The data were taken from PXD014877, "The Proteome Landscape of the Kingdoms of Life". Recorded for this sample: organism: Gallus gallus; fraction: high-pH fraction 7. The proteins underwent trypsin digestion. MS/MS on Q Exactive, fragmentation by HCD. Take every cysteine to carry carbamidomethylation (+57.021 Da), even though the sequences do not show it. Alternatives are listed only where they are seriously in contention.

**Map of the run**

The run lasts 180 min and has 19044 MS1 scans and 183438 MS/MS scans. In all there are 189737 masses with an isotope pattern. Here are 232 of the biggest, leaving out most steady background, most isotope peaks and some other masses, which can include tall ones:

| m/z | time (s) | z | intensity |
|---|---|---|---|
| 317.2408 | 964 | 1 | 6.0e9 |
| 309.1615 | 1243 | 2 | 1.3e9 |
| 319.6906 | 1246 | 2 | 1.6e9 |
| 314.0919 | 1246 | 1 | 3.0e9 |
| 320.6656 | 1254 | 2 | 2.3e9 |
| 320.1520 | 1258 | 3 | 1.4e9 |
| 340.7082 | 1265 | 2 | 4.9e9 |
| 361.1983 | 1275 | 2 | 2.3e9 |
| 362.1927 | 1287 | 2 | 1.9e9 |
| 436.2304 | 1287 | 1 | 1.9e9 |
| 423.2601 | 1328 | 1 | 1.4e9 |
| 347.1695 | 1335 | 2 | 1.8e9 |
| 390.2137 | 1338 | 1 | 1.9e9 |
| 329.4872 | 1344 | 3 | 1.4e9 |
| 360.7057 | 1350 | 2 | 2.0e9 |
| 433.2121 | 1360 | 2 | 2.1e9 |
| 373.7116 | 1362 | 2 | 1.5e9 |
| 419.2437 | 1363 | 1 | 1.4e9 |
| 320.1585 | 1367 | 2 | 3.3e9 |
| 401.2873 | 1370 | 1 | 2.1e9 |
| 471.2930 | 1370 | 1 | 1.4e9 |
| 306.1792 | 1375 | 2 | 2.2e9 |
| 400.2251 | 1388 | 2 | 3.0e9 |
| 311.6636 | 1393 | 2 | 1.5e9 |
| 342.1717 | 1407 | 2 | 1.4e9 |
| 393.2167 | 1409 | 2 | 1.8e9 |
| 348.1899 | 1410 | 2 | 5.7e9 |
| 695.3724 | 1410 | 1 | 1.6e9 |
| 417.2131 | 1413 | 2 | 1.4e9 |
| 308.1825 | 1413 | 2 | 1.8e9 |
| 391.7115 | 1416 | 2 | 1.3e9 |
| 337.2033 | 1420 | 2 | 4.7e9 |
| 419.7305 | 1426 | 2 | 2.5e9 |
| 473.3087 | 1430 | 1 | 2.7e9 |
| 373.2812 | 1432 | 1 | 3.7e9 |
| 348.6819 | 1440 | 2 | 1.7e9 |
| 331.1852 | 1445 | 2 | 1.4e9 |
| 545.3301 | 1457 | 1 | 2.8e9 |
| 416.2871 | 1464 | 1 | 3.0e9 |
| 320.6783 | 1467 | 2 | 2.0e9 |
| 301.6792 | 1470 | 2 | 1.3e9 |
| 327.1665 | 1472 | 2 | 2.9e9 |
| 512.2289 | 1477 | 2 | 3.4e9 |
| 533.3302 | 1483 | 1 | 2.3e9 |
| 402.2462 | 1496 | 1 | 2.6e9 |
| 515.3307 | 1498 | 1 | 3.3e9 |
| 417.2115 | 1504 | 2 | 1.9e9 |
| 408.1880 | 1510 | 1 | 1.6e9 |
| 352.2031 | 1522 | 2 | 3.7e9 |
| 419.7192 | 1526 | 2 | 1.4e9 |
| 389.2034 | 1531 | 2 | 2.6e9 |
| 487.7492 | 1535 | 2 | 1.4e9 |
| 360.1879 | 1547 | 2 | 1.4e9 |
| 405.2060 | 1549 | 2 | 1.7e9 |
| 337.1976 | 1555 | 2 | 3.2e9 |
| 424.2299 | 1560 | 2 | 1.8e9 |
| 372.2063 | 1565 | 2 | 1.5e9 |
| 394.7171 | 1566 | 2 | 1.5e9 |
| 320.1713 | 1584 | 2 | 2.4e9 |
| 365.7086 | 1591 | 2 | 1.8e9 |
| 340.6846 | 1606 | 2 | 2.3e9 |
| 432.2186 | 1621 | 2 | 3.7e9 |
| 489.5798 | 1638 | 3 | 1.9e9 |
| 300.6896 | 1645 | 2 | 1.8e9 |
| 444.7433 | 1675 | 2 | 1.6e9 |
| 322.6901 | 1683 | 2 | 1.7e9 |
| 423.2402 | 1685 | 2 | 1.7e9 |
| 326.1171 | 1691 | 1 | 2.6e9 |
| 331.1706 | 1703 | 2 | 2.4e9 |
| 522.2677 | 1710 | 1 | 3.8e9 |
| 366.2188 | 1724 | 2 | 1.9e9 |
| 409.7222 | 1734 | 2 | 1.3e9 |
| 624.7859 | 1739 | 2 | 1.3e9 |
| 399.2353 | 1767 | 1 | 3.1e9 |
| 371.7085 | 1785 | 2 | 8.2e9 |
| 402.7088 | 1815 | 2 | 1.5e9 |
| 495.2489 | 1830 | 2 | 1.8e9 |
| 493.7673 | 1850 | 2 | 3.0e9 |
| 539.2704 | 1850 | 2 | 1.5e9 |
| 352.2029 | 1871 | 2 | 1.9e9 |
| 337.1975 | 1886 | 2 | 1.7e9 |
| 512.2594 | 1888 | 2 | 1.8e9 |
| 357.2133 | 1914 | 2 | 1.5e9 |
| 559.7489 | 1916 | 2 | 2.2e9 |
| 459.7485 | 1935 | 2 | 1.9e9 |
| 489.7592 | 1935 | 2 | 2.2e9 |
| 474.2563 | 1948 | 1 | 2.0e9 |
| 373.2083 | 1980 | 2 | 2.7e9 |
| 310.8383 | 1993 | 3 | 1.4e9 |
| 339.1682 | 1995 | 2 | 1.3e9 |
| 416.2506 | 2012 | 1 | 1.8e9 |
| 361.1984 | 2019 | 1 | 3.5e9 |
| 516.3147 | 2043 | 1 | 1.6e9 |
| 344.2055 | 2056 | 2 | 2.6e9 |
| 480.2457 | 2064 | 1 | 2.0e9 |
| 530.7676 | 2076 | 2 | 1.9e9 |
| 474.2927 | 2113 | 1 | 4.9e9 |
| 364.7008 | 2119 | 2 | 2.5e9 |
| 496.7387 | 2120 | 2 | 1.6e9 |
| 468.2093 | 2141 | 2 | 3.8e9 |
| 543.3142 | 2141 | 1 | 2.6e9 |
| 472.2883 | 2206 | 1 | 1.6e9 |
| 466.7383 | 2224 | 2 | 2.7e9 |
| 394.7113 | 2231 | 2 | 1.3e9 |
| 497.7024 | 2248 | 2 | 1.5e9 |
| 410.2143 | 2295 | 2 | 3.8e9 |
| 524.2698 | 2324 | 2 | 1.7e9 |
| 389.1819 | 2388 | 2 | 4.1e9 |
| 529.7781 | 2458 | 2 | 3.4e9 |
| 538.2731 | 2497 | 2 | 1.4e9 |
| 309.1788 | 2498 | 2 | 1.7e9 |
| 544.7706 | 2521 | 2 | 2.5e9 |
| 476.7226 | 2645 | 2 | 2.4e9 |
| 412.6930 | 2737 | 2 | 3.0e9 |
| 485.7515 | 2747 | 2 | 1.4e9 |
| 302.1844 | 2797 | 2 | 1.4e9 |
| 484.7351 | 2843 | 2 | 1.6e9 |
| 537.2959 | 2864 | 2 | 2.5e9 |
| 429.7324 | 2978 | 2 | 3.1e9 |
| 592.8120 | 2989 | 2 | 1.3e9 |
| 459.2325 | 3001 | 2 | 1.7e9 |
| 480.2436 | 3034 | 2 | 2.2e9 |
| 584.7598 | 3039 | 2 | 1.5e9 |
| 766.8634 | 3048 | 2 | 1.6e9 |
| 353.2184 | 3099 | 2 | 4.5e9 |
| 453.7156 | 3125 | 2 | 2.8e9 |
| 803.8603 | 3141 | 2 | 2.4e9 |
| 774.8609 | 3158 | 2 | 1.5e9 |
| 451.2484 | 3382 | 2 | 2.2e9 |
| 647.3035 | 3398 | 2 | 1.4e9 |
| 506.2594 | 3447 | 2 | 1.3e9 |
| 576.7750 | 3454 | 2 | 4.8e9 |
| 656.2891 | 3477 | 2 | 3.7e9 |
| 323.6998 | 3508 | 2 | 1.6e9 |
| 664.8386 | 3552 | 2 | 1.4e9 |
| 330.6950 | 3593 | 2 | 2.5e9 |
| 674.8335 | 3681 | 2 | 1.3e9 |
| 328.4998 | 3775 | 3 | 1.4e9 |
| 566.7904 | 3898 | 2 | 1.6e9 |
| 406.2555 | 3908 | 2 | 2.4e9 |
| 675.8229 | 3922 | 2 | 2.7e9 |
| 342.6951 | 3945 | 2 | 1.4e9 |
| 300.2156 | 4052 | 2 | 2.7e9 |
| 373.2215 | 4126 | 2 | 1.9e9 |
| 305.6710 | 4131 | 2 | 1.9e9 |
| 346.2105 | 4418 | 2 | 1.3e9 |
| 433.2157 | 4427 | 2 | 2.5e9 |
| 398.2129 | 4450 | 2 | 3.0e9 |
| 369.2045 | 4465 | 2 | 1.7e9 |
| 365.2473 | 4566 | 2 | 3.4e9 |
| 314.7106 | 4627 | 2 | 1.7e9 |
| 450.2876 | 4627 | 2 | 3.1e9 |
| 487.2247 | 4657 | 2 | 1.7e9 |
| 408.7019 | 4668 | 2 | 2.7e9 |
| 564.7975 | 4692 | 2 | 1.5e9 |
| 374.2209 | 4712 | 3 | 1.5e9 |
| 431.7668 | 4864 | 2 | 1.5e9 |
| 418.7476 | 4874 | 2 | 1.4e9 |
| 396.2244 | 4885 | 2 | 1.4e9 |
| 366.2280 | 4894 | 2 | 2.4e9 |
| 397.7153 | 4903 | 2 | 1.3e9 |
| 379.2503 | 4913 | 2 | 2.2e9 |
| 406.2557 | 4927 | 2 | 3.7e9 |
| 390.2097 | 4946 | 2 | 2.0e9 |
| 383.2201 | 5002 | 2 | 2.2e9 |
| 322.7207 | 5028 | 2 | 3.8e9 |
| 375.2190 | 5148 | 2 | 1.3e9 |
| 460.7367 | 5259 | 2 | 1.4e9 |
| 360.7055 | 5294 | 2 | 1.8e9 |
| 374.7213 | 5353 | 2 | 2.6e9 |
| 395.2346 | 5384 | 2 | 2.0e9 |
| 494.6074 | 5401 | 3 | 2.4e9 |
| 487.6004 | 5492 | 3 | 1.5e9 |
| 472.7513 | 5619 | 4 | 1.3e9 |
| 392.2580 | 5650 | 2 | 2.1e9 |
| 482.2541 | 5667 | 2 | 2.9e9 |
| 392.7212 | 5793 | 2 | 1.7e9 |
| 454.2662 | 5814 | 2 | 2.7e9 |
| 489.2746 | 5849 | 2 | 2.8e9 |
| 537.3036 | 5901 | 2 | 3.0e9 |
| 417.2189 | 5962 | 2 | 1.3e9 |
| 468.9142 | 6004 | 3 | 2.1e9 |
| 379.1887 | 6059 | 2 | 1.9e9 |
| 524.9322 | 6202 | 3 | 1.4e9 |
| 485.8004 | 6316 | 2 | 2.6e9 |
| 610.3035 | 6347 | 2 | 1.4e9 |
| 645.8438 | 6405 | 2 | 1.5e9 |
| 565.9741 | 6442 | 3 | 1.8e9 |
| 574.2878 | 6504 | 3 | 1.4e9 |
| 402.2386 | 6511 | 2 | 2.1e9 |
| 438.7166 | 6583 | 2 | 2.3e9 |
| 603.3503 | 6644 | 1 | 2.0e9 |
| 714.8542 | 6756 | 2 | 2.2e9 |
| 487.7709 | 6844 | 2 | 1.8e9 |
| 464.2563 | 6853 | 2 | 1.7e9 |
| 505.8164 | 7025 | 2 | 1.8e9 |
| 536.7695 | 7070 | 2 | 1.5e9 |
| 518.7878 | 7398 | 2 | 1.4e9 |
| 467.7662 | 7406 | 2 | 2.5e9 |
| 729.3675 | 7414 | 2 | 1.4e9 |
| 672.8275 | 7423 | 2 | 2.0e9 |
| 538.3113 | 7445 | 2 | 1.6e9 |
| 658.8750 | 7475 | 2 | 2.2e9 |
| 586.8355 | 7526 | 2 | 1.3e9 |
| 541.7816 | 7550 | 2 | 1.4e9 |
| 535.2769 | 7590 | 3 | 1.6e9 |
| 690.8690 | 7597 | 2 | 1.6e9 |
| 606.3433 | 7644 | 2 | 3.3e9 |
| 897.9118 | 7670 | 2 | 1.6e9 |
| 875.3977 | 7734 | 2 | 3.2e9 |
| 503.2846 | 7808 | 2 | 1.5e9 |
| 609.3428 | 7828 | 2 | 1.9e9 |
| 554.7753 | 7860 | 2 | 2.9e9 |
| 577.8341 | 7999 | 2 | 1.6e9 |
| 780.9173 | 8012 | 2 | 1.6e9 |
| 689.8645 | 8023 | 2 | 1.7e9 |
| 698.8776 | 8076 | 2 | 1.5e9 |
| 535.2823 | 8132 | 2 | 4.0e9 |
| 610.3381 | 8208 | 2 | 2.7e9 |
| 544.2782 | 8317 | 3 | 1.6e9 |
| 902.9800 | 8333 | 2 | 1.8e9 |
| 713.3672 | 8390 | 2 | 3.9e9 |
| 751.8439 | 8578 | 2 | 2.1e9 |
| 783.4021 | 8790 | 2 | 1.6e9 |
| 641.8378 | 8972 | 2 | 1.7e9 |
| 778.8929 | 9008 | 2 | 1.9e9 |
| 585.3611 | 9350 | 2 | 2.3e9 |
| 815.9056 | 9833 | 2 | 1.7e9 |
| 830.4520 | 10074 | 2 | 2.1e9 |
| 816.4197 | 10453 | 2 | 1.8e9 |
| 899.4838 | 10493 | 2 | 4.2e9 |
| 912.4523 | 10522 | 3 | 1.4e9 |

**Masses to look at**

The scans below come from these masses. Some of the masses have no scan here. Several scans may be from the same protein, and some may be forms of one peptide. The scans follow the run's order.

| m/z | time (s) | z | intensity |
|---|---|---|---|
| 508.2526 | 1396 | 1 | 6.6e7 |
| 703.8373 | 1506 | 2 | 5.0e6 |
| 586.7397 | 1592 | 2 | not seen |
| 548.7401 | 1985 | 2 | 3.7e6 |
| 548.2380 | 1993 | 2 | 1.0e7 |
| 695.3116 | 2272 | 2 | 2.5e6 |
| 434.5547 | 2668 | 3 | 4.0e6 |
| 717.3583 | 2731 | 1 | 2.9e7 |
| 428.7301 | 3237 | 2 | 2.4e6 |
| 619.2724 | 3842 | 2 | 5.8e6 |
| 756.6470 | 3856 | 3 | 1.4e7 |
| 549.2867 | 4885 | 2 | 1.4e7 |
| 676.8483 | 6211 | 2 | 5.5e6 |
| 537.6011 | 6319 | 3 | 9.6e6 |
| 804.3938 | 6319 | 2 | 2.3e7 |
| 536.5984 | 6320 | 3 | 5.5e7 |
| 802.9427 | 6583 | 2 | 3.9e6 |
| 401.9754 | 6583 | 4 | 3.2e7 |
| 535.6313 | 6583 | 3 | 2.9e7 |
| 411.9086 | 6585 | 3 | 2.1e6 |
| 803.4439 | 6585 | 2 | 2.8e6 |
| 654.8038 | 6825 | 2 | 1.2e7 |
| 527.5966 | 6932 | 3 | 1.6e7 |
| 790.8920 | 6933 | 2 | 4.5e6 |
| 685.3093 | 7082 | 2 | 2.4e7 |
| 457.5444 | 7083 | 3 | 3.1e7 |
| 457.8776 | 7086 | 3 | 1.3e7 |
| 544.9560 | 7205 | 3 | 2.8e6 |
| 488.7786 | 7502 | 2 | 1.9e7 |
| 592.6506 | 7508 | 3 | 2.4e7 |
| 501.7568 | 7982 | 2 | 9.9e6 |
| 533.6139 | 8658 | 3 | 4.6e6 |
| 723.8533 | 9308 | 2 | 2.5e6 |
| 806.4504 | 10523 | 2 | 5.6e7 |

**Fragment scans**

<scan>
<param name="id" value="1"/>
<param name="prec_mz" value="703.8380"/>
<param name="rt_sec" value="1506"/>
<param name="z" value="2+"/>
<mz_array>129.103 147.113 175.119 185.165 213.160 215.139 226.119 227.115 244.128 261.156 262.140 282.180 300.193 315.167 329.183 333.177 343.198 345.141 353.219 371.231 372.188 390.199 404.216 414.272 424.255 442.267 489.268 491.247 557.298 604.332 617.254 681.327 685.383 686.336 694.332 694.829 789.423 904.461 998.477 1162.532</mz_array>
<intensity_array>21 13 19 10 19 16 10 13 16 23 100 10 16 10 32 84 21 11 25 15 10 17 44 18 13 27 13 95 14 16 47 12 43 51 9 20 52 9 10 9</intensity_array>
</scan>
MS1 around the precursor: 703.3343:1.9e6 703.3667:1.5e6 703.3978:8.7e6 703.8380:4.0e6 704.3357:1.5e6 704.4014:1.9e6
Shortlist: {"SREEDGTNIQTR isolated at M+1": "fairly confident"}
From: URB1 ribosome biogenesis homolog (URB1, A0A8V0Y8Q5)
Ions assigned:
175.119	y1
227.115	b2-NH3
617.254	b5
694.332	p-H2O++
694.829	p-NH3++
789.423	y7
1162.532	y10

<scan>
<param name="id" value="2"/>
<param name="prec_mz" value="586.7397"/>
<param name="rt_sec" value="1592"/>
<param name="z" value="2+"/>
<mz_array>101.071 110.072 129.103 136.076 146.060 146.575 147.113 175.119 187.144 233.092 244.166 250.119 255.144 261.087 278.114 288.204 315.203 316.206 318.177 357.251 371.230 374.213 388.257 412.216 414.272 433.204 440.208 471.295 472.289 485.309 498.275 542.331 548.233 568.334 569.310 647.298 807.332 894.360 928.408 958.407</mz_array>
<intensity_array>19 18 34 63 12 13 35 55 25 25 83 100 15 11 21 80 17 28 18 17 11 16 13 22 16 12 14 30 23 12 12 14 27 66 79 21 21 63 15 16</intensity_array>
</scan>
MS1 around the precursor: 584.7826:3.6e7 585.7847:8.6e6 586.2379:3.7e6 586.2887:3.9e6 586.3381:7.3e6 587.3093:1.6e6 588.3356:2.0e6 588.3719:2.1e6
Shortlist: {"NYSCVDDNGK isolated at M+1": "confident"}
From: XPG (XPG, Q4AEJ2)
Ions assigned:
129.103	y1-H2O
136.076	imm(Y)
147.113	y1
250.119	a2
261.087	b2-NH3
278.114	b2
318.177	y3
433.204	y4
548.233	y5
647.298	y6
807.332	y7
894.360	y8

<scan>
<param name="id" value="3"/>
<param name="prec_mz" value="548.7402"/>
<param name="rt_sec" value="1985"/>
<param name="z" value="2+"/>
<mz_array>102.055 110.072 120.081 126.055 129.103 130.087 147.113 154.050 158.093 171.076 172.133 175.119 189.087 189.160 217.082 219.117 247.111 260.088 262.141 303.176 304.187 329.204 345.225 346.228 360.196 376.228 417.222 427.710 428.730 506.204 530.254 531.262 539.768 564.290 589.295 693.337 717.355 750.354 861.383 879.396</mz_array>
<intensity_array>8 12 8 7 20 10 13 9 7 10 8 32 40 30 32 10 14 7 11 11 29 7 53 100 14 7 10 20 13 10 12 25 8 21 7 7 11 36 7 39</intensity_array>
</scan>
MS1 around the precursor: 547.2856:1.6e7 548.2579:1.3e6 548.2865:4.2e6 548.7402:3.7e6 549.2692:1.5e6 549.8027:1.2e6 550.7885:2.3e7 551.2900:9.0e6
Shortlist: {"SEEGEFNGAR isolated at M+1": "confident"}
From: URB1 ribosome biogenesis homolog (URB1, A0A8V0Y8Q5)
Ions assigned:
102.055	imm(E)
120.081	imm(F)
158.093	y1-NH3
175.119	y1
189.087	a2
217.082	b2
303.176	y3
417.222	y4
564.290	y5
693.337	y6
750.354	y7
861.383	y8-H2O
879.396	y8

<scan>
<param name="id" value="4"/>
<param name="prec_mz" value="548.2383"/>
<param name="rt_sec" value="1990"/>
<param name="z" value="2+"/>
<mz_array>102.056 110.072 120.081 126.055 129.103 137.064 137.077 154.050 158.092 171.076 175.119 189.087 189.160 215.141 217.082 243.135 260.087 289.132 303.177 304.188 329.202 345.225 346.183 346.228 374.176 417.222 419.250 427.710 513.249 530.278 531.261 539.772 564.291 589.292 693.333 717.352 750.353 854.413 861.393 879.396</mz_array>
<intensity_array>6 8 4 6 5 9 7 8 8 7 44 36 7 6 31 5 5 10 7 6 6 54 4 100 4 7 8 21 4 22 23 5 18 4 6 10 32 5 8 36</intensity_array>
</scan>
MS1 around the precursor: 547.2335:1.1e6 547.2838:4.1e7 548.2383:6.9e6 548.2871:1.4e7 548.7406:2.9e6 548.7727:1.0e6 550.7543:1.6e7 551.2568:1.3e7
Shortlist: {"SEEGEFNGAR": "confident"}
From: URB1 ribosome biogenesis homolog (URB1, A0A8V0Y8Q5)
Ions assigned:
102.056	imm(E)
120.081	imm(F)
158.092	y1-NH3
175.119	y1
189.087	a2
217.082	b2
303.177	y3
417.222	y4
564.291	y5
693.333	y6
750.353	y7
861.393	y8-H2O
879.396	y8

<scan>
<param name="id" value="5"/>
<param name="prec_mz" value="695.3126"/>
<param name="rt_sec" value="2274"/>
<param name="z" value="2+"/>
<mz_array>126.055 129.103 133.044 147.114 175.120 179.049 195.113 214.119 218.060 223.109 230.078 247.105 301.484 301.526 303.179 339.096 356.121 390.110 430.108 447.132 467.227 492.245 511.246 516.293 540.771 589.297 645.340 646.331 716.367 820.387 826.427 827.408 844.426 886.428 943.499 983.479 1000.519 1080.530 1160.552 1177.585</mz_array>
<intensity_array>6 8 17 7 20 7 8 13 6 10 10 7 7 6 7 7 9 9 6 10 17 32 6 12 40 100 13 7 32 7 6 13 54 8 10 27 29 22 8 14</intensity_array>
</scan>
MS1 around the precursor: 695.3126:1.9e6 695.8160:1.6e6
Shortlist: {"DNCGVQAENVQR": "confident"}
From: Centrosomal protein 83 (CEP83, A0A8V0YE85)
Ions assigned:
133.044	imm(C(cam))
175.120	y1
214.119	internal NV
218.060	internal CG
230.078	b2
303.179	y2
390.110	b3
430.108	b4-NH3
447.132	b4
492.245	y9-NH3++
516.293	y4
645.340	y5
716.367	y6
826.427	y7-H2O
827.408	y7-NH3
844.426	y7
943.499	y8
983.479	y9-NH3
1000.519	y9
1160.552	y10

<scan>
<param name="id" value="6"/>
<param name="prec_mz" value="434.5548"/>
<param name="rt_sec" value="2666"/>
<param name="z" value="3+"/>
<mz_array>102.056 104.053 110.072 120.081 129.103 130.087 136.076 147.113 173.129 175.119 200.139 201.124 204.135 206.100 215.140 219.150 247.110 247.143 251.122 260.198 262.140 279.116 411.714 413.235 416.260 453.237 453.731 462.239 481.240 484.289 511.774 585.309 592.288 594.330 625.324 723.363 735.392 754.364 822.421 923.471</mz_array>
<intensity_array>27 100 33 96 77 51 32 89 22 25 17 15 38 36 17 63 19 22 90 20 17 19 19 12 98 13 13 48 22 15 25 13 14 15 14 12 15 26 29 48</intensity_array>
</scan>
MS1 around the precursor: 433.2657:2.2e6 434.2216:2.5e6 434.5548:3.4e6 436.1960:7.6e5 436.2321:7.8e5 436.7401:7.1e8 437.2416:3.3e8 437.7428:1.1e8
Shortlist: {"MFVTSNHSHLK isolated at M+1": "confident"}
From: URB1 ribosome biogenesis homolog (URB1, A0A8V0Y8Q5)
Ions assigned:
104.053	imm(M)
110.072	imm(H)
120.081	imm(F)
129.103	y1-H2O
130.087	y1-NH3
147.113	y1
173.129	internal VT-CO
201.124	internal VT
219.150	internal FV-CO
247.143	internal FV
251.122	a2
260.198	y2
279.116	b2
411.714	y7++
453.237	y8-H2O++
453.731	y8-NH3++
462.239	y8++
484.289	y4
511.774	y9++
585.309	y10++
735.392	y6
822.421	y7
923.471	y8

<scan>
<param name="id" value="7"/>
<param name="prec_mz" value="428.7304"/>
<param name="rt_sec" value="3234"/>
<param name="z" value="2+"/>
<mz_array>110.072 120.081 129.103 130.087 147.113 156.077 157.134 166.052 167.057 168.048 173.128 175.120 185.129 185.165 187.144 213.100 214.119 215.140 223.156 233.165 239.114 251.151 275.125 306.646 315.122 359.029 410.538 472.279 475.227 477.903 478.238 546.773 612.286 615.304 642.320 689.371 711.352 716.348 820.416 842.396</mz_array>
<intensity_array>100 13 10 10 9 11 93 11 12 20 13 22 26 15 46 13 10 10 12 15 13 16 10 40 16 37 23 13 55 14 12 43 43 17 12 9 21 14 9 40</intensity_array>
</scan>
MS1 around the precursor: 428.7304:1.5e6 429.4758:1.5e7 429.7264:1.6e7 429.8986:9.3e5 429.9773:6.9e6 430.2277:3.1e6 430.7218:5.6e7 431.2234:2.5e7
Shortlist: {"TLSSAALGH": "doubtful"}
From: URB1 ribosome biogenesis homolog (URB1, A0A8V0Y8Q5), if the peptide is right
Ions assigned:
110.072	imm(H)
156.077	y1
187.144	a2
213.100	y2
215.140	b2
642.320	y7
Likely co-fragmented peptide: ALVTTHHLMVHGNER/4 at m/z 429.48, with y1 175.120, b2 185.129, y4 475.227, y5 612.286, y6 711.352, y7 842.396

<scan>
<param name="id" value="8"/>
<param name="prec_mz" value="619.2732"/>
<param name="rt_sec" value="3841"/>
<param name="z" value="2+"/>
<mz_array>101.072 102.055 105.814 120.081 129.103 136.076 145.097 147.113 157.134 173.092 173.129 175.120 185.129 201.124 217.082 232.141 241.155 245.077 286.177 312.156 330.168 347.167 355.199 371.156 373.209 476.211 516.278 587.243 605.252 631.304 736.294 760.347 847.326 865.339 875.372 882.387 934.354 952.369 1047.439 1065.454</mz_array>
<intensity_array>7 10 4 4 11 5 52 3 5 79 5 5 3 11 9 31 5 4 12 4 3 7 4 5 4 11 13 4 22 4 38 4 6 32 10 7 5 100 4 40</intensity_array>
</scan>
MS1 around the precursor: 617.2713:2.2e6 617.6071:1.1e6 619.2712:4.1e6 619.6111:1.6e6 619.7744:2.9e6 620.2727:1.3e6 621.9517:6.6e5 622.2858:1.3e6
Shortlist: {"TALSEMEEDGR": "confident"}
From: XPG (XPG, Q4AEJ2)
Ions assigned:
102.055	imm(E)
145.097	a2
157.134	internal AL-CO
173.092	b2
173.129	internal LS-CO
175.120	y1
185.129	internal AL
201.124	internal LS
217.082	internal SE
232.141	y2
245.077	internal ED
286.177	b3
312.156	internal LSE-H2O
330.168	internal LSE
347.167	y3
355.199	b4-H2O
373.209	b4
476.211	y4
587.243	y5-H2O
605.252	y5
736.294	y6
847.326	y7-H2O
865.339	y7
934.354	y8-H2O
952.369	y8
1047.439	y9-H2O
1065.454	y9

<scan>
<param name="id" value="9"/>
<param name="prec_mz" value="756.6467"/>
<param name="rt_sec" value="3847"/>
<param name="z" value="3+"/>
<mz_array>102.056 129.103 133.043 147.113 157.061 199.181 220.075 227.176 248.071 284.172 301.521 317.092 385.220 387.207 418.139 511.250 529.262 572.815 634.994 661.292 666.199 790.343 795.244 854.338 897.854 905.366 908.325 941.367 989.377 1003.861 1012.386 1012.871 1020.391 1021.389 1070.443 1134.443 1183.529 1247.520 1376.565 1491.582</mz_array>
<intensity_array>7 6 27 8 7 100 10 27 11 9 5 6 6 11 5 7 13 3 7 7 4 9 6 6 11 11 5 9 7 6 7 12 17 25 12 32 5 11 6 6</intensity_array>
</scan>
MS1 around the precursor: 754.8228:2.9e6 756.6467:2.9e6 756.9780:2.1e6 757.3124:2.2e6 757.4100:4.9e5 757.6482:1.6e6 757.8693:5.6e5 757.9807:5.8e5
Shortlist: {"LICSSTDDELNDDEM(ox)ETHK": "confident"}
From: URB1 ribosome biogenesis homolog (URB1, A0A8V0Y8Q5)
Ions assigned:
102.056	imm(E)
129.103	y1-H2O
133.043	imm(C(cam))
147.113	y1
199.181	a2
220.075	internal CS-CO
227.176	b2
248.071	internal CS
284.172	y2
385.220	y3
387.207	b3
661.292	y5
790.343	y6
854.338	y14++
897.854	y15++
905.366	y7
941.367	y16++
1012.386	y17-H2O++
1012.871	y17-NH3++
1020.391	y8
1021.389	y17++
1070.443	y9-CH4SO
1134.443	y9
1183.529	y10-CH4SO
1247.520	y10
1376.565	y11
1491.582	y12

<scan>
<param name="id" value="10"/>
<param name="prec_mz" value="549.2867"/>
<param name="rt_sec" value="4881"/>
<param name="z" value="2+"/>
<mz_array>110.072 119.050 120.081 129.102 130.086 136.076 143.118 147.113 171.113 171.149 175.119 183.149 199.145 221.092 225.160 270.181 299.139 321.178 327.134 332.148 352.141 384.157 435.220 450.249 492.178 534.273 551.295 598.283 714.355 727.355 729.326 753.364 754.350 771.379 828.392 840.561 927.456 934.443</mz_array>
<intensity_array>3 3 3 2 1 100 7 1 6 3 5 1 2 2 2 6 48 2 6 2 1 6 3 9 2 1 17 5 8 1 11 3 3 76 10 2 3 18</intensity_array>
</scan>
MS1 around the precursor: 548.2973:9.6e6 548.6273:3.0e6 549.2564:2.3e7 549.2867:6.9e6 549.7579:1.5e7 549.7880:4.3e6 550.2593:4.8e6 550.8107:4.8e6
Shortlist: {"GLVVMYNSSK": "confident"}
From: URB1 ribosome biogenesis homolog (URB1, A0A8V0Y8Q5)
Ions assigned:
129.102	y1-H2O
130.086	y1-NH3
136.076	imm(Y)
143.118	a2
147.113	y1
171.113	b2
171.149	internal VV-CO
199.145	internal VV
270.181	b3
321.178	y3
435.220	y4
598.283	y5
729.326	y6
828.392	y7
927.456	y8
934.443	b9-NH3
Likely co-fragmented peptide: YYGYTGAFR/2 at m/z 549.26, with y1 175.119, b2 327.134, b3 384.157, y4 450.249, y5 551.295, y6 714.355, y7 771.379

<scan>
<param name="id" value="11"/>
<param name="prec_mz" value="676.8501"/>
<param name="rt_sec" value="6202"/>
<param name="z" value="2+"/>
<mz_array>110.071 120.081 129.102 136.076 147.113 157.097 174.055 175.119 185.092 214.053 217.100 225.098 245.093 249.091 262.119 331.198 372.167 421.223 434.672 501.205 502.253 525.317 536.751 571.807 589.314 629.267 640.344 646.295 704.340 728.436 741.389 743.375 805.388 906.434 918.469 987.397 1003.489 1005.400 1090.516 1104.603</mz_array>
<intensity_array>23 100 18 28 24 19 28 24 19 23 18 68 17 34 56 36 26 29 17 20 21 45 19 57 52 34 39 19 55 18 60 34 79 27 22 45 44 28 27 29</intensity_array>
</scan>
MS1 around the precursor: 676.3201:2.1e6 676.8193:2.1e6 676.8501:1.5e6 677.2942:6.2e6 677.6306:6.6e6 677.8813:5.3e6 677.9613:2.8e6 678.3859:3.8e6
Shortlist: {"TM(ox)FTQGLNLPSK": "fairly confident"}
From: URB1 ribosome biogenesis homolog (URB1, A0A8V0Y8Q5)
Ions assigned:
120.081	imm(F)
129.102	y1-H2O
147.113	y1
185.092	b2-CH4SO
249.091	b2
331.198	y3
728.436	y7
1104.603	y10

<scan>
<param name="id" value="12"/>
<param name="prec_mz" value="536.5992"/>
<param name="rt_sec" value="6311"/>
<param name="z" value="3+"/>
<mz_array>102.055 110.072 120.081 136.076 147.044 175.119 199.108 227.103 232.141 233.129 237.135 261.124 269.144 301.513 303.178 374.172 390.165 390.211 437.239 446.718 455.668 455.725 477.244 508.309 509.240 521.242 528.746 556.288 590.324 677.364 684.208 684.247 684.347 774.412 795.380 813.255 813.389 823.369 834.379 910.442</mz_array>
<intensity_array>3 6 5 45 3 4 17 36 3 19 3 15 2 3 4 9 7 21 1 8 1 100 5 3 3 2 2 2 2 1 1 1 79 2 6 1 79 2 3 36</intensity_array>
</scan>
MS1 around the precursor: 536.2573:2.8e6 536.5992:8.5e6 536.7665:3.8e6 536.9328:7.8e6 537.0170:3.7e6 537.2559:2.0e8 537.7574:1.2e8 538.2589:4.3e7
Shortlist: {"HGITFYDPSLGTSGR": "fairly confident"}
From: URB1 ribosome biogenesis homolog (URB1, A0A8V0Y8Q5)
Ions assigned:
110.072	imm(H)
120.081	imm(F)
136.076	imm(Y)
175.119	y1
232.141	y2
477.244	y5
556.288	b5
590.324	y6
677.364	y7
774.412	y8
834.379	b7

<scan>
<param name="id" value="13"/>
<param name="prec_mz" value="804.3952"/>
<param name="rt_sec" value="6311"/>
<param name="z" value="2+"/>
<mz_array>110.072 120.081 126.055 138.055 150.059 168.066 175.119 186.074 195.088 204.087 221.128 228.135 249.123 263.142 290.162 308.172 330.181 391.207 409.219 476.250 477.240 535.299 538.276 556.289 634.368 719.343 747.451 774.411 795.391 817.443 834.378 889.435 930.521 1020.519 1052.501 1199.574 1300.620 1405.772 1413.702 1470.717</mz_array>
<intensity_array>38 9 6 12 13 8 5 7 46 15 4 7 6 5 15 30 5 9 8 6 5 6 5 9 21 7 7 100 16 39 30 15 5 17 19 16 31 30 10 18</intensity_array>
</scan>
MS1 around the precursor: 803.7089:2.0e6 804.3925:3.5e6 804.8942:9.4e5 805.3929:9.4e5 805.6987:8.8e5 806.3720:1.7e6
The same neutral mass as scan 12, at another charge and at about the same time. Shared peaks include that scan's b5, b7, y1, y5 and y8.
Shortlist: {"HGITFYDPSLGTSGR": "confident"}
From: URB1 ribosome biogenesis homolog (URB1, A0A8V0Y8Q5)
Ions assigned:
110.072	imm(H)
120.081	imm(F)
175.119	y1
195.088	b2
221.128	internal TF-CO
249.123	internal TF
290.162	b3-H2O
308.172	b3
330.181	y7-H2O++
391.207	b4-H2O
409.219	b4
477.240	y5
538.276	b5-H2O
556.289	b5
719.343	b6
774.411	y8
795.391	p-H2O++
834.378	b7
889.435	y9
1052.501	y10
1199.574	y11
1300.620	y12
1413.702	y13
1470.717	y14

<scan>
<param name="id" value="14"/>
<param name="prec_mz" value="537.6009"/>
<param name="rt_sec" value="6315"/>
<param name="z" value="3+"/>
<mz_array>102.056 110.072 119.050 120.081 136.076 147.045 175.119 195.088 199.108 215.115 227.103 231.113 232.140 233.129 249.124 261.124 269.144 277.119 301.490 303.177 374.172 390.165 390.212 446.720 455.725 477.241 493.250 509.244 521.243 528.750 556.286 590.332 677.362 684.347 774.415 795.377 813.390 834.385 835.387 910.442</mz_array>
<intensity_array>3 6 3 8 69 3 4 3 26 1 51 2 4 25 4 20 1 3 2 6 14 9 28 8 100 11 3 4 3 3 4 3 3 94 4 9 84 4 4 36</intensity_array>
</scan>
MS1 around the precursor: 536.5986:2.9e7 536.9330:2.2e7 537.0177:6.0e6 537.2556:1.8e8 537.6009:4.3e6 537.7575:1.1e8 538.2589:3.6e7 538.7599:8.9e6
Shortlist: {"HGITFYDPSLGTSGR isolated at M+3": "fairly confident"}
From: URB1 ribosome biogenesis homolog (URB1, A0A8V0Y8Q5)
Ions assigned:
110.072	imm(H)
120.081	imm(F)
136.076	imm(Y)
175.119	y1
195.088	b2
215.115	y2-NH3
232.140	y2
477.241	y5
556.286	b5
590.332	y6
677.362	y7
774.415	y8
834.385	b7
835.387	b7 iso1

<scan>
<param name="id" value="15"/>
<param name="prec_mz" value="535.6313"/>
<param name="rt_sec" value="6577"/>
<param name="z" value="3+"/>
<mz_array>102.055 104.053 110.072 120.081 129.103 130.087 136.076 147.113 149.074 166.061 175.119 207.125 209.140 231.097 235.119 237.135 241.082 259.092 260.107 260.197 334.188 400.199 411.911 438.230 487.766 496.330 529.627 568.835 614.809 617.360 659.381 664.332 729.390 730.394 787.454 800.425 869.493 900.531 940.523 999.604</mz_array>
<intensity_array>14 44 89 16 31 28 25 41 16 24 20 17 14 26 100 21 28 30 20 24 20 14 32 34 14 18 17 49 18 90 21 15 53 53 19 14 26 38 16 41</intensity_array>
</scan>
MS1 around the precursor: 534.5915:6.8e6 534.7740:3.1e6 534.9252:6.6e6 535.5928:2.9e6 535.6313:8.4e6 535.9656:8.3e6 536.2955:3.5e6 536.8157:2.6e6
Shortlist: {"EEIPHVLQYHVLK": "confident"}
From: URB1 ribosome biogenesis homolog (URB1, A0A8V0Y8Q5)
Ions assigned:
102.055	a1
110.072	imm(H)
129.103	y1-H2O
130.087	y1-NH3
136.076	imm(Y)
147.113	y1
207.125	internal PH-CO
209.140	internal HV-CO
231.097	a2
235.119	internal PH
237.135	internal HV
241.082	b2-H2O
259.092	b2
260.197	y2
334.188	internal PHV
400.199	internal YHV
411.911	y10+++
496.330	y4
529.627	p-H2O+++
568.835	y9++
614.809	b10-H2O++
617.360	y10++
659.381	y5
787.454	y6
800.425	b7-H2O
900.531	y7
999.604	y8

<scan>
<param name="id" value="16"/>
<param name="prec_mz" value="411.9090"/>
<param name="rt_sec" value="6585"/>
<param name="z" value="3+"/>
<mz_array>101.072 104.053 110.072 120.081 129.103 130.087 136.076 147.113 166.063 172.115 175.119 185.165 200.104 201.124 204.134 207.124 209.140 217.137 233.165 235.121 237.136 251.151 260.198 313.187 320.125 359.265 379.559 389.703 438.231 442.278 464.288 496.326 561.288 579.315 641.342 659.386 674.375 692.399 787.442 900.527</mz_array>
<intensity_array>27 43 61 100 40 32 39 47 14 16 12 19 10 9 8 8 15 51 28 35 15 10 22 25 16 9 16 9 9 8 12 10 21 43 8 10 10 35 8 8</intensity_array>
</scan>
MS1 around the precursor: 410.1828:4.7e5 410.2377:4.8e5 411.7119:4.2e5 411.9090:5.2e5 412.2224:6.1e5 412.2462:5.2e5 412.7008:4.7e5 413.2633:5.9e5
Against scan 15, this peptide measures about 371.17 Da lighter. The two peak together, so the shorter may have broken off the longer in the ion source. Recurring here: scan 15's y1, y2, y4, y5, y6 and y7.
Shortlist: {"PHVLQYHVLK": "confident"}
From: URB1 ribosome biogenesis homolog (URB1, A0A8V0Y8Q5)
Ions assigned:
101.072	imm(Q)
110.072	imm(H)
129.103	y1-H2O
130.087	y1-NH3
136.076	imm(Y)
147.113	y1
207.124	a2
235.121	b2
260.198	y2
359.265	y3
379.559	y9+++
438.231	b7++
496.326	y4
659.386	y5
787.442	y6
900.527	y7

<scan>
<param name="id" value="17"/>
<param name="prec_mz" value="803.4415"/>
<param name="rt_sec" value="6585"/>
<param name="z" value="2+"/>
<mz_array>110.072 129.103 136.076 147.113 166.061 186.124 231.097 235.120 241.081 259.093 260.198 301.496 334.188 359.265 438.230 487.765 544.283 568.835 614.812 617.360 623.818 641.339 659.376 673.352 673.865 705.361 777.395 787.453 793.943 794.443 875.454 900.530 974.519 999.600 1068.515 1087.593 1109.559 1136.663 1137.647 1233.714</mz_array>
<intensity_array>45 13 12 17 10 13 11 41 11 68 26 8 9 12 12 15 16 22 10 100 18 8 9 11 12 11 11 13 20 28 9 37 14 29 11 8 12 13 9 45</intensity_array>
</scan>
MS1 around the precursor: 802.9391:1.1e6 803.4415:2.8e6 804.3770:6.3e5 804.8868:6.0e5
Shortlist: {"EEIPHVLQYHVLK isolated at M+1": "confident"}
From: URB1 ribosome biogenesis homolog (URB1, A0A8V0Y8Q5)
Ions assigned:
110.072	imm(H)
129.103	y1-H2O
136.076	imm(Y)
147.113	y1
231.097	a2
235.120	internal PH
241.081	b2-H2O
259.093	b2
260.198	y2
334.188	internal PHV
359.265	y3
568.835	y9++
614.812	b10-H2O++
617.360	y10++
623.818	b10++
673.352	b11++
705.361	b6
787.453	y6
793.943	p-H2O++
794.443	p-NH3++
900.530	y7
999.600	y8
1109.559	b9
1136.663	y9
1233.714	y10

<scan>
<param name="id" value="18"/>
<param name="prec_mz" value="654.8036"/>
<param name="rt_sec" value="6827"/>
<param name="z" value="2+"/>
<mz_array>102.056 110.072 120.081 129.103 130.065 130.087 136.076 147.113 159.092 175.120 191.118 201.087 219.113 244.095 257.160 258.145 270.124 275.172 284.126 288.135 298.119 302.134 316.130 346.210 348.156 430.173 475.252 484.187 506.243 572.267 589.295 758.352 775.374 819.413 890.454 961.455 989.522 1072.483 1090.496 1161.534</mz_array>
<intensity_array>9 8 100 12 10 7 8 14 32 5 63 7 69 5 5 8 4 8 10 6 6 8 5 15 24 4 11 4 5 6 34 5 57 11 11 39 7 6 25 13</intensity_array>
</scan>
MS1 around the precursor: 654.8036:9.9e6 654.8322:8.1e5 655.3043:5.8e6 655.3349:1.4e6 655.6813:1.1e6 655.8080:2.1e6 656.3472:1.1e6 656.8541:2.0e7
Shortlist: {"FAEWWNEAQK": "confident"}
From: XPG (XPG, Q4AEJ2)
Ions assigned:
102.056	imm(E)
120.081	imm(F)
129.103	y1-H2O
130.087	y1-NH3
147.113	y1
159.092	imm(W)
191.118	a2
201.087	internal AE
219.113	b2
244.095	internal NE
257.160	y2-H2O
258.145	y2-NH3
275.172	y2
288.135	internal EW-CO
298.119	internal EW-H2O
316.130	internal EW
346.210	y3
348.156	b3
430.173	internal WNE
475.252	y4
572.267	y5-NH3
589.295	y5
758.352	y6-NH3
775.374	y6
961.455	y7
1072.483	y8-H2O
1090.496	y8
1161.534	y9

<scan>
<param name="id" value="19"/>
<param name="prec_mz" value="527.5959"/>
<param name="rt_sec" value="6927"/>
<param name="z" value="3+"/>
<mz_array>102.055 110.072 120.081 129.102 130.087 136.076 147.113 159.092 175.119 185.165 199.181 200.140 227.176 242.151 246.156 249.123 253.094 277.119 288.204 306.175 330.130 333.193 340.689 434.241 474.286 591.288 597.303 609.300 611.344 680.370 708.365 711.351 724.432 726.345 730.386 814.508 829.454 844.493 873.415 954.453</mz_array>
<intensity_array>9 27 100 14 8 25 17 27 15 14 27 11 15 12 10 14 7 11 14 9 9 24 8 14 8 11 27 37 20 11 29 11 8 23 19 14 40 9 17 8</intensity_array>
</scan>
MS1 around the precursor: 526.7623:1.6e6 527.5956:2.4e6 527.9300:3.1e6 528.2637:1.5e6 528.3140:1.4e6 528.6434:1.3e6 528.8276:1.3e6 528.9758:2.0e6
Shortlist: {"VLHDSGVFEYTWK": "confident"}
From: URB1 ribosome biogenesis homolog (URB1, A0A8V0Y8Q5)
Ions assigned:
102.055	imm(E)
110.072	imm(H)
120.081	imm(F)
129.102	y1-H2O
130.087	y1-NH3
136.076	imm(Y)
147.113	y1
159.092	imm(W)
185.165	a2
249.123	internal FE-CO
253.094	internal HD
277.119	internal FE
333.193	y2
434.241	y3
591.288	b6-H2O
597.303	y4
609.300	b6
680.370	a7
708.365	b7
726.345	y5
873.415	y6

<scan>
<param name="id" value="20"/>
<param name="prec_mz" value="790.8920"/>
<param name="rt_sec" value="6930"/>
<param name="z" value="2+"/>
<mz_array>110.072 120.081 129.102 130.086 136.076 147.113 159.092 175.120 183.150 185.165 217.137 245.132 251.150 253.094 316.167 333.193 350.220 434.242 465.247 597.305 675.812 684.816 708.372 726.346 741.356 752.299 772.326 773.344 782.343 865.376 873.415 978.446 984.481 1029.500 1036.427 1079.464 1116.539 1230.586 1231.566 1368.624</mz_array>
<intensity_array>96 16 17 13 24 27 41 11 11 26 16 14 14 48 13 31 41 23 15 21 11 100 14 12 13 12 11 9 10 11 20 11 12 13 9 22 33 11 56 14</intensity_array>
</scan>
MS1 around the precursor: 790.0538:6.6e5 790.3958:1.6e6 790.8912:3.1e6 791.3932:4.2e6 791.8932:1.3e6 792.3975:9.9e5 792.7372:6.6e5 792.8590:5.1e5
Same neutral mass as scan 19, in a different charge state and at about the same time. Shared peaks include that scan's b7, y1, y2, y3, y4, y5 and y6.
Shortlist: {"VLHDSGVFEYTWK": "confident"}
From: URB1 ribosome biogenesis homolog (URB1, A0A8V0Y8Q5)
Ions assigned:
110.072	imm(H)
120.081	imm(F)
129.102	y1-H2O
130.086	y1-NH3
136.076	imm(Y)
147.113	y1
159.092	imm(W)
185.165	a2
251.150	internal LH
253.094	internal HD
316.167	y2-NH3
333.193	y2
350.220	b3
434.242	y3
465.247	b4
597.305	y4
675.812	y11-H2O++
684.816	y11++
708.372	b7
726.346	y5
741.356	y12++
873.415	y6
984.481	b9
1029.500	y8
1116.539	y9
1230.586	b11-H2O
1231.566	y10
1368.624	y11

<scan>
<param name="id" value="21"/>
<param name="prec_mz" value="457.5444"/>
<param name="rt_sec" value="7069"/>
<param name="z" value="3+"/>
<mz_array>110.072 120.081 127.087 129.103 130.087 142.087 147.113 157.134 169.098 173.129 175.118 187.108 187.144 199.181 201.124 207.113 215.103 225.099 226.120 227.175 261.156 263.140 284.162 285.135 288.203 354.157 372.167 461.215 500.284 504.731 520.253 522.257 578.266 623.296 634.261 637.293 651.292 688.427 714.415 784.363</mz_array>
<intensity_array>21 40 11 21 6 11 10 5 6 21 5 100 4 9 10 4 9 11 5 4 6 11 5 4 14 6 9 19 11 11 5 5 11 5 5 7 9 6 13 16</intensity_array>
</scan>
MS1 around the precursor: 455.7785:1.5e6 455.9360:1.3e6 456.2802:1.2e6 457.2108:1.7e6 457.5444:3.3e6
Shortlist: {"DVFSHFDFNNK isolated at M+1": "confident"}
From: URB1 ribosome biogenesis homolog (URB1, A0A8V0Y8Q5)
Ions assigned:
110.072	imm(H)
120.081	imm(F)
129.103	y1-H2O
130.087	y1-NH3
147.113	y1
187.108	a2
215.103	b2
225.099	internal SH
261.156	y2
285.135	internal HF
354.157	internal FSH-H2O
372.167	internal FSH
461.215	y7++
504.731	y8++
578.266	y9++
637.293	y5
784.363	y6

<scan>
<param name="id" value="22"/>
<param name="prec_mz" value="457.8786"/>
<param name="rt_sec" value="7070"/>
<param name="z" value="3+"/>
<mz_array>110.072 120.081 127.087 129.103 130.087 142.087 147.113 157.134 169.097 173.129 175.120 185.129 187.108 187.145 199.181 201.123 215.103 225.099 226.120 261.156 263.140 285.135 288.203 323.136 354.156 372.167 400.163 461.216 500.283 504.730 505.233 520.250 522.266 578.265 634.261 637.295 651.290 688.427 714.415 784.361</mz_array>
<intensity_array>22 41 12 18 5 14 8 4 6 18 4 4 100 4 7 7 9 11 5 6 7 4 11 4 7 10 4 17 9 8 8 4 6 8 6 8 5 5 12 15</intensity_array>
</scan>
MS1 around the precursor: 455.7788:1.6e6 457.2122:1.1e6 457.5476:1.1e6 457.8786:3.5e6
Shortlist: {"DVFSHFDFNNK isolated at M+2": "confident"}
From: URB1 ribosome biogenesis homolog (URB1, A0A8V0Y8Q5)
Ions assigned:
110.072	imm(H)
120.081	imm(F)
129.103	y1-H2O
130.087	y1-NH3
147.113	y1
187.108	a2
215.103	b2
225.099	internal SH
261.156	y2
285.135	internal HF
354.156	internal FSH-H2O
372.167	internal FSH
400.163	internal HFD
461.216	y7++
504.730	y8++
505.233	y8++ iso1
522.266	y4
578.265	y9++
637.295	y5
784.361	y6

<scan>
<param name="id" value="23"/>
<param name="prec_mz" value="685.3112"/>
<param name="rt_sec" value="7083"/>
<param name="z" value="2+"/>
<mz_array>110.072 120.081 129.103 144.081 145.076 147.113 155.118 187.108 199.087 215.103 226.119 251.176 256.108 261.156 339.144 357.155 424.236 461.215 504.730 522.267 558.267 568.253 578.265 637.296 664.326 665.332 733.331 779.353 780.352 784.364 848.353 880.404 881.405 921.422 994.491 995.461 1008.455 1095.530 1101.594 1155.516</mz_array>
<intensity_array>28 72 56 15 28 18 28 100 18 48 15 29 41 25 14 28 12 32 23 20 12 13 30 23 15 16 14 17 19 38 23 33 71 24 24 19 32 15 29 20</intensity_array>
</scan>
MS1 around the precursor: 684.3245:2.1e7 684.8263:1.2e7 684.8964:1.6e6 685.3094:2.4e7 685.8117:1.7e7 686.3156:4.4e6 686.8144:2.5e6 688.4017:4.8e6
Shortlist: {"DVFSHFDFNNK": "confident"}
From: URB1 ribosome biogenesis homolog (URB1, A0A8V0Y8Q5)
Ions assigned:
110.072	imm(H)
120.081	imm(F)
129.103	y1-H2O
147.113	y1
187.108	a2
215.103	b2
261.156	y2
461.215	y7++
504.730	y8++
522.267	y4
568.253	b5-H2O
578.265	y9++
637.296	y5
733.331	b6
784.364	y6
848.353	b7
921.422	y7
1008.455	y8
1155.516	y9

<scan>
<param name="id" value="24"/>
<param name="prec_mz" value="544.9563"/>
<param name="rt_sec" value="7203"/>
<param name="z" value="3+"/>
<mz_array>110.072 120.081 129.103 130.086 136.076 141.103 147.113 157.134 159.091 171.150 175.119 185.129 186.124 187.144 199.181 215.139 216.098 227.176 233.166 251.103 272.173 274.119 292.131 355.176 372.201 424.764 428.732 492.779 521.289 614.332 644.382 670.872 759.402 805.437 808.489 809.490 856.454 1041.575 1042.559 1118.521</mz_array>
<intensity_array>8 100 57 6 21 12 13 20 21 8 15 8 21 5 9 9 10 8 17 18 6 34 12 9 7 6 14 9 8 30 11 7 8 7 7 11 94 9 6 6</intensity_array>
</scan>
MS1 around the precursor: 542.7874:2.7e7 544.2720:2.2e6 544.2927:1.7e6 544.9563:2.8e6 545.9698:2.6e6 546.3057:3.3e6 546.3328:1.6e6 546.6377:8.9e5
Shortlist: {"GSFIWGKPDVEQIR isolated at M+1": "confident"}
From: XPG (XPG, Q4AEJ2)
Ions assigned:
120.081	imm(F)
159.091	imm(W)
175.119	y1
186.124	internal GK
274.119	b3-H2O
292.131	b3
428.732	y7++
492.779	y8++
521.289	y9++
614.332	y10++
644.382	y5
670.872	y11++
759.402	y6
856.454	y7
1041.575	y9

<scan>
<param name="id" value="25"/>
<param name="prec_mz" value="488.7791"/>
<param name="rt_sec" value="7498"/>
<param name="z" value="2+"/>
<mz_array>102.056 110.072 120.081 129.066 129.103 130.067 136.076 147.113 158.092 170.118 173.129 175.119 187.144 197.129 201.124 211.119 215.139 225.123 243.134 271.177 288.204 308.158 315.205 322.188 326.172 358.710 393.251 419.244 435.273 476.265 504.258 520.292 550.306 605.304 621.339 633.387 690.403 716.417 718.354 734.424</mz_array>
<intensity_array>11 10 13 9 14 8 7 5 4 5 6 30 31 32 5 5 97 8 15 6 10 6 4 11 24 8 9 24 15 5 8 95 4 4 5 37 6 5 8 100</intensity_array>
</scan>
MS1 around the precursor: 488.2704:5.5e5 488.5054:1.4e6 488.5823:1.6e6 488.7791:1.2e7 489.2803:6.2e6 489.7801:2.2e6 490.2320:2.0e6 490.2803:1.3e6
Shortlist: {"EITLTMLR": "confident"}
From: URB1 ribosome biogenesis homolog (URB1, A0A8V0Y8Q5)
Ions assigned:
102.056	a1
158.092	y1-NH3
175.119	y1
215.139	a2
225.123	b2-H2O
243.134	b2
271.177	y2-NH3
288.204	y2
326.172	b3-H2O
358.710	y6-H2O++
419.244	y3
520.292	y4
716.417	y6-H2O
734.424	y6

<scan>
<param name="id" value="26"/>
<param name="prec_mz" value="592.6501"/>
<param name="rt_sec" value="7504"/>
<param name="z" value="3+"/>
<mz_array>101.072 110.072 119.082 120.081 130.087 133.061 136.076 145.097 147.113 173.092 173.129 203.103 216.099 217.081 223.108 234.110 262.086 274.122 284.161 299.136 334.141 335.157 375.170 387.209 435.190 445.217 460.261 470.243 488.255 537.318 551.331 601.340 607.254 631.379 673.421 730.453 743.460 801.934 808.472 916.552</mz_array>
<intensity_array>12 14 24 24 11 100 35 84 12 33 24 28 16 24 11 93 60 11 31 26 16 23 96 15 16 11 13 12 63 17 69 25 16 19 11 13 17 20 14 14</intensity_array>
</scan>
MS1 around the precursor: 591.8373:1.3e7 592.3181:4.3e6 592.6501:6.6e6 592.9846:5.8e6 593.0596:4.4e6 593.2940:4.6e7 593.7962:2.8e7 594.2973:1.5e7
Shortlist: {"TASDLSHFSVVGTNIVK isolated at M+1": "fairly confident"}
From: URB1 ribosome biogenesis homolog (URB1, A0A8V0Y8Q5)
Ions assigned:
110.072	imm(H)
120.081	imm(F)
130.087	y1-NH3
145.097	a2
147.113	y1
173.092	b2
631.379	y6
730.453	y7
801.934	y15++
916.552	y9

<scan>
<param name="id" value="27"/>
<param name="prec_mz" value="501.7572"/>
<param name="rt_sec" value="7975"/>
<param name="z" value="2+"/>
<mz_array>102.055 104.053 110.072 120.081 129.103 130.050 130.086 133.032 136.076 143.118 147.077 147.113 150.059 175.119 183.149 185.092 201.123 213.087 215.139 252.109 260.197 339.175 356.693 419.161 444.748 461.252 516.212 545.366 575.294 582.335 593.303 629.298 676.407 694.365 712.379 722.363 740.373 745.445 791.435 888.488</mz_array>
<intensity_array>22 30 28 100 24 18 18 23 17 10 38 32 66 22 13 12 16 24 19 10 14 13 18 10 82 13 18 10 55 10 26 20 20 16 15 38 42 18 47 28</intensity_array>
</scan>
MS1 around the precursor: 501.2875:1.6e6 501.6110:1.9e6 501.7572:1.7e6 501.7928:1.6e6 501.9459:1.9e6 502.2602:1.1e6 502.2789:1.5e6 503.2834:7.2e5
Shortlist: {"ELVHNFLM": "leaning"}
From: URB1 ribosome biogenesis homolog (URB1, A0A8V0Y8Q5), if the peptide is right
Ions assigned:
102.055	a1
104.053	imm(M)
110.072	imm(H)
120.081	imm(F)
150.059	y1
215.139	a2
252.109	internal HN
461.252	b4-H2O
575.294	b5-H2O
593.303	b5
712.379	a6
722.363	b6-H2O
740.373	b6

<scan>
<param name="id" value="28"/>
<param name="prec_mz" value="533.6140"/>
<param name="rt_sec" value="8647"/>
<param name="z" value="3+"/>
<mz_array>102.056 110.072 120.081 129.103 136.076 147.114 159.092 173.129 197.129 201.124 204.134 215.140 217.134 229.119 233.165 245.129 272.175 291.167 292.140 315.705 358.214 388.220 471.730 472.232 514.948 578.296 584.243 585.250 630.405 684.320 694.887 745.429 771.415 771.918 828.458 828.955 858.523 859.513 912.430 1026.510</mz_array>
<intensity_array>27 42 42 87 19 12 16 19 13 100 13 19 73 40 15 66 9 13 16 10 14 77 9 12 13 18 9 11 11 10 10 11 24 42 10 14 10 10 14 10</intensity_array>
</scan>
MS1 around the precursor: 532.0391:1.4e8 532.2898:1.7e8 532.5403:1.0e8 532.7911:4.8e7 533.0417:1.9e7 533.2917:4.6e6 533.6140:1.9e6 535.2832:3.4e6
Shortlist: {"ELSIWLEHLDNTK isolated at M+1": "tentative"}
From: URB1 ribosome biogenesis homolog (URB1, A0A8V0Y8Q5), if the peptide is right
Ions assigned:
102.056	a1
110.072	imm(H)
129.103	y1-H2O
147.114	y1
159.092	imm(W)
215.140	a2
578.296	y9++

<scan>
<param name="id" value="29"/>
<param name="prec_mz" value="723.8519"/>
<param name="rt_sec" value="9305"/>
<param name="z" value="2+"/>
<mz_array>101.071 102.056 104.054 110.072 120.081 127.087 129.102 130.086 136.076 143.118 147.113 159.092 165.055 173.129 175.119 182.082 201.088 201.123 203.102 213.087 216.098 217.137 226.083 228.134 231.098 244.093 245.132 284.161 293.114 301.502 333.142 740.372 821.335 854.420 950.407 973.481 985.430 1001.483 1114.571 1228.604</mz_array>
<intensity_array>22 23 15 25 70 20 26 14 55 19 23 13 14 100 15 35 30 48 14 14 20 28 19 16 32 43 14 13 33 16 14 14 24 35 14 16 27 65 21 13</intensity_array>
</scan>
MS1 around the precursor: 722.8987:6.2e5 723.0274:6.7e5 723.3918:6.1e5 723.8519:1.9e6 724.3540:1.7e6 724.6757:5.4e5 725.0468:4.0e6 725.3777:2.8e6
Shortlist: {"GVFHGIENFINEA": "leaning"}
From: Glutamate dehydrogenase 1, mitochondrial (Glud1, P26443, Mus musculus) (or a close relative), if the peptide is right
Ions assigned:
102.056	imm(E)
110.072	imm(H)
120.081	imm(F)
129.102	a2
201.088	y2-H2O
333.142	y3
740.372	b7
854.420	b8
1001.483	b9
1114.571	b10
1228.604	b11

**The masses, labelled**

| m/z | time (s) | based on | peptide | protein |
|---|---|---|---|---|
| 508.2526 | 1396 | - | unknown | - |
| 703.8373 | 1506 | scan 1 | SREEDGTNIQTR isolated at M+1 | URB1 |
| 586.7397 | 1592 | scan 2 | NYSCVDDNGK isolated at M+1 | XPG |
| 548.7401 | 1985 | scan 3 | SEEGEFNGAR isolated at M+1 | URB1 |
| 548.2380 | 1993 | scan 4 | SEEGEFNGAR | URB1 |
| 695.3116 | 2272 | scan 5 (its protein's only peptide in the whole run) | DNCGVQAENVQR | CEP83 (rests on one peptide) |
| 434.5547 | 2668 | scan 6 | MFVTSNHSHLK isolated at M+1 | URB1 |
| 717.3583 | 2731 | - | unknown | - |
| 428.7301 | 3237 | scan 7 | TLSSAALGH (only a guess) | URB1, if the peptide is right |
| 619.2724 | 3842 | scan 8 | TALSEMEEDGR | XPG |
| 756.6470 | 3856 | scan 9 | LICSSTDDELNDDEM(ox)ETHK | URB1 |
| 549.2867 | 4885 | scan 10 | GLVVMYNSSK | URB1 |
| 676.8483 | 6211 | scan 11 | TM(ox)FTQGLNLPSK | URB1 |
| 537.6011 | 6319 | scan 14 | HGITFYDPSLGTSGR isolated at M+3 | URB1 |
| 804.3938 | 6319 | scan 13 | HGITFYDPSLGTSGR | URB1 |
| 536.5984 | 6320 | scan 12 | HGITFYDPSLGTSGR | URB1 |
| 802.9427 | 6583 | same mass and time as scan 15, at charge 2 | EEIPHVLQYHVLK | URB1 |
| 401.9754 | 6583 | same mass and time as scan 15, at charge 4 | EEIPHVLQYHVLK | URB1 |
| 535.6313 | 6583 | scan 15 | EEIPHVLQYHVLK | URB1 |
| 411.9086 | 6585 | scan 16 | PHVLQYHVLK | URB1 |
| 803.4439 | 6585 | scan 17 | EEIPHVLQYHVLK isolated at M+1 | URB1 |
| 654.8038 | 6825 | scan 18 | FAEWWNEAQK | XPG |
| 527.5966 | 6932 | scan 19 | VLHDSGVFEYTWK | URB1 |
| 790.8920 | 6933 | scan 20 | VLHDSGVFEYTWK | URB1 |
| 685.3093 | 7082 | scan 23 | DVFSHFDFNNK | URB1 |
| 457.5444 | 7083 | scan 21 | DVFSHFDFNNK isolated at M+1 | URB1 |
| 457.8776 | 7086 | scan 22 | DVFSHFDFNNK isolated at M+2 | URB1 |
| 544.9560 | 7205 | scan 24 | GSFIWGKPDVEQIR isolated at M+1 | XPG |
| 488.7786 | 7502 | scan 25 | EITLTMLR | URB1 |
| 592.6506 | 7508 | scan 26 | TASDLSHFSVVGTNIVK isolated at M+1 | URB1 |
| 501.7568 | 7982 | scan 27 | ELVHNFLM (uncertain) | URB1, if the peptide is right |
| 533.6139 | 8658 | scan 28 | ELSIWLEHLDNTK isolated at M+1 (only a guess) | URB1, if the peptide is right |
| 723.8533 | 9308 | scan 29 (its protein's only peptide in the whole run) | GVFHGIENFINEA (uncertain) | Glud1 (or a close relative), if the peptide is right (rests on one peptide) |
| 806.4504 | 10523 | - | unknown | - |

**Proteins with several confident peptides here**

- Scans 1, 3, 4, 6, 9, 10, 11, 12, 13, 14, 15, 16, 17, 19, 20, 21, 22, 23, 25 and 26: 13 peptides of URB1 ribosome biogenesis homolog (URB1, A0A8V0Y8Q5). These scans cover residues 21-30, 105-121, 163-173, 318-332, 436-447, 602-614, 651-661, 671-683, 1212-1219, 1477-1486, 1578-1589 and 2317-2335 of its 2355 residues. Scans 7, 27 and 28 may belong here too.
- Scans 2, 8, 18 and 24: 4 peptides of XPG (XPG, Q4AEJ2). These scans cover residues 493-502, 637-647, 846-855 and 900-913 of its 1118 residues.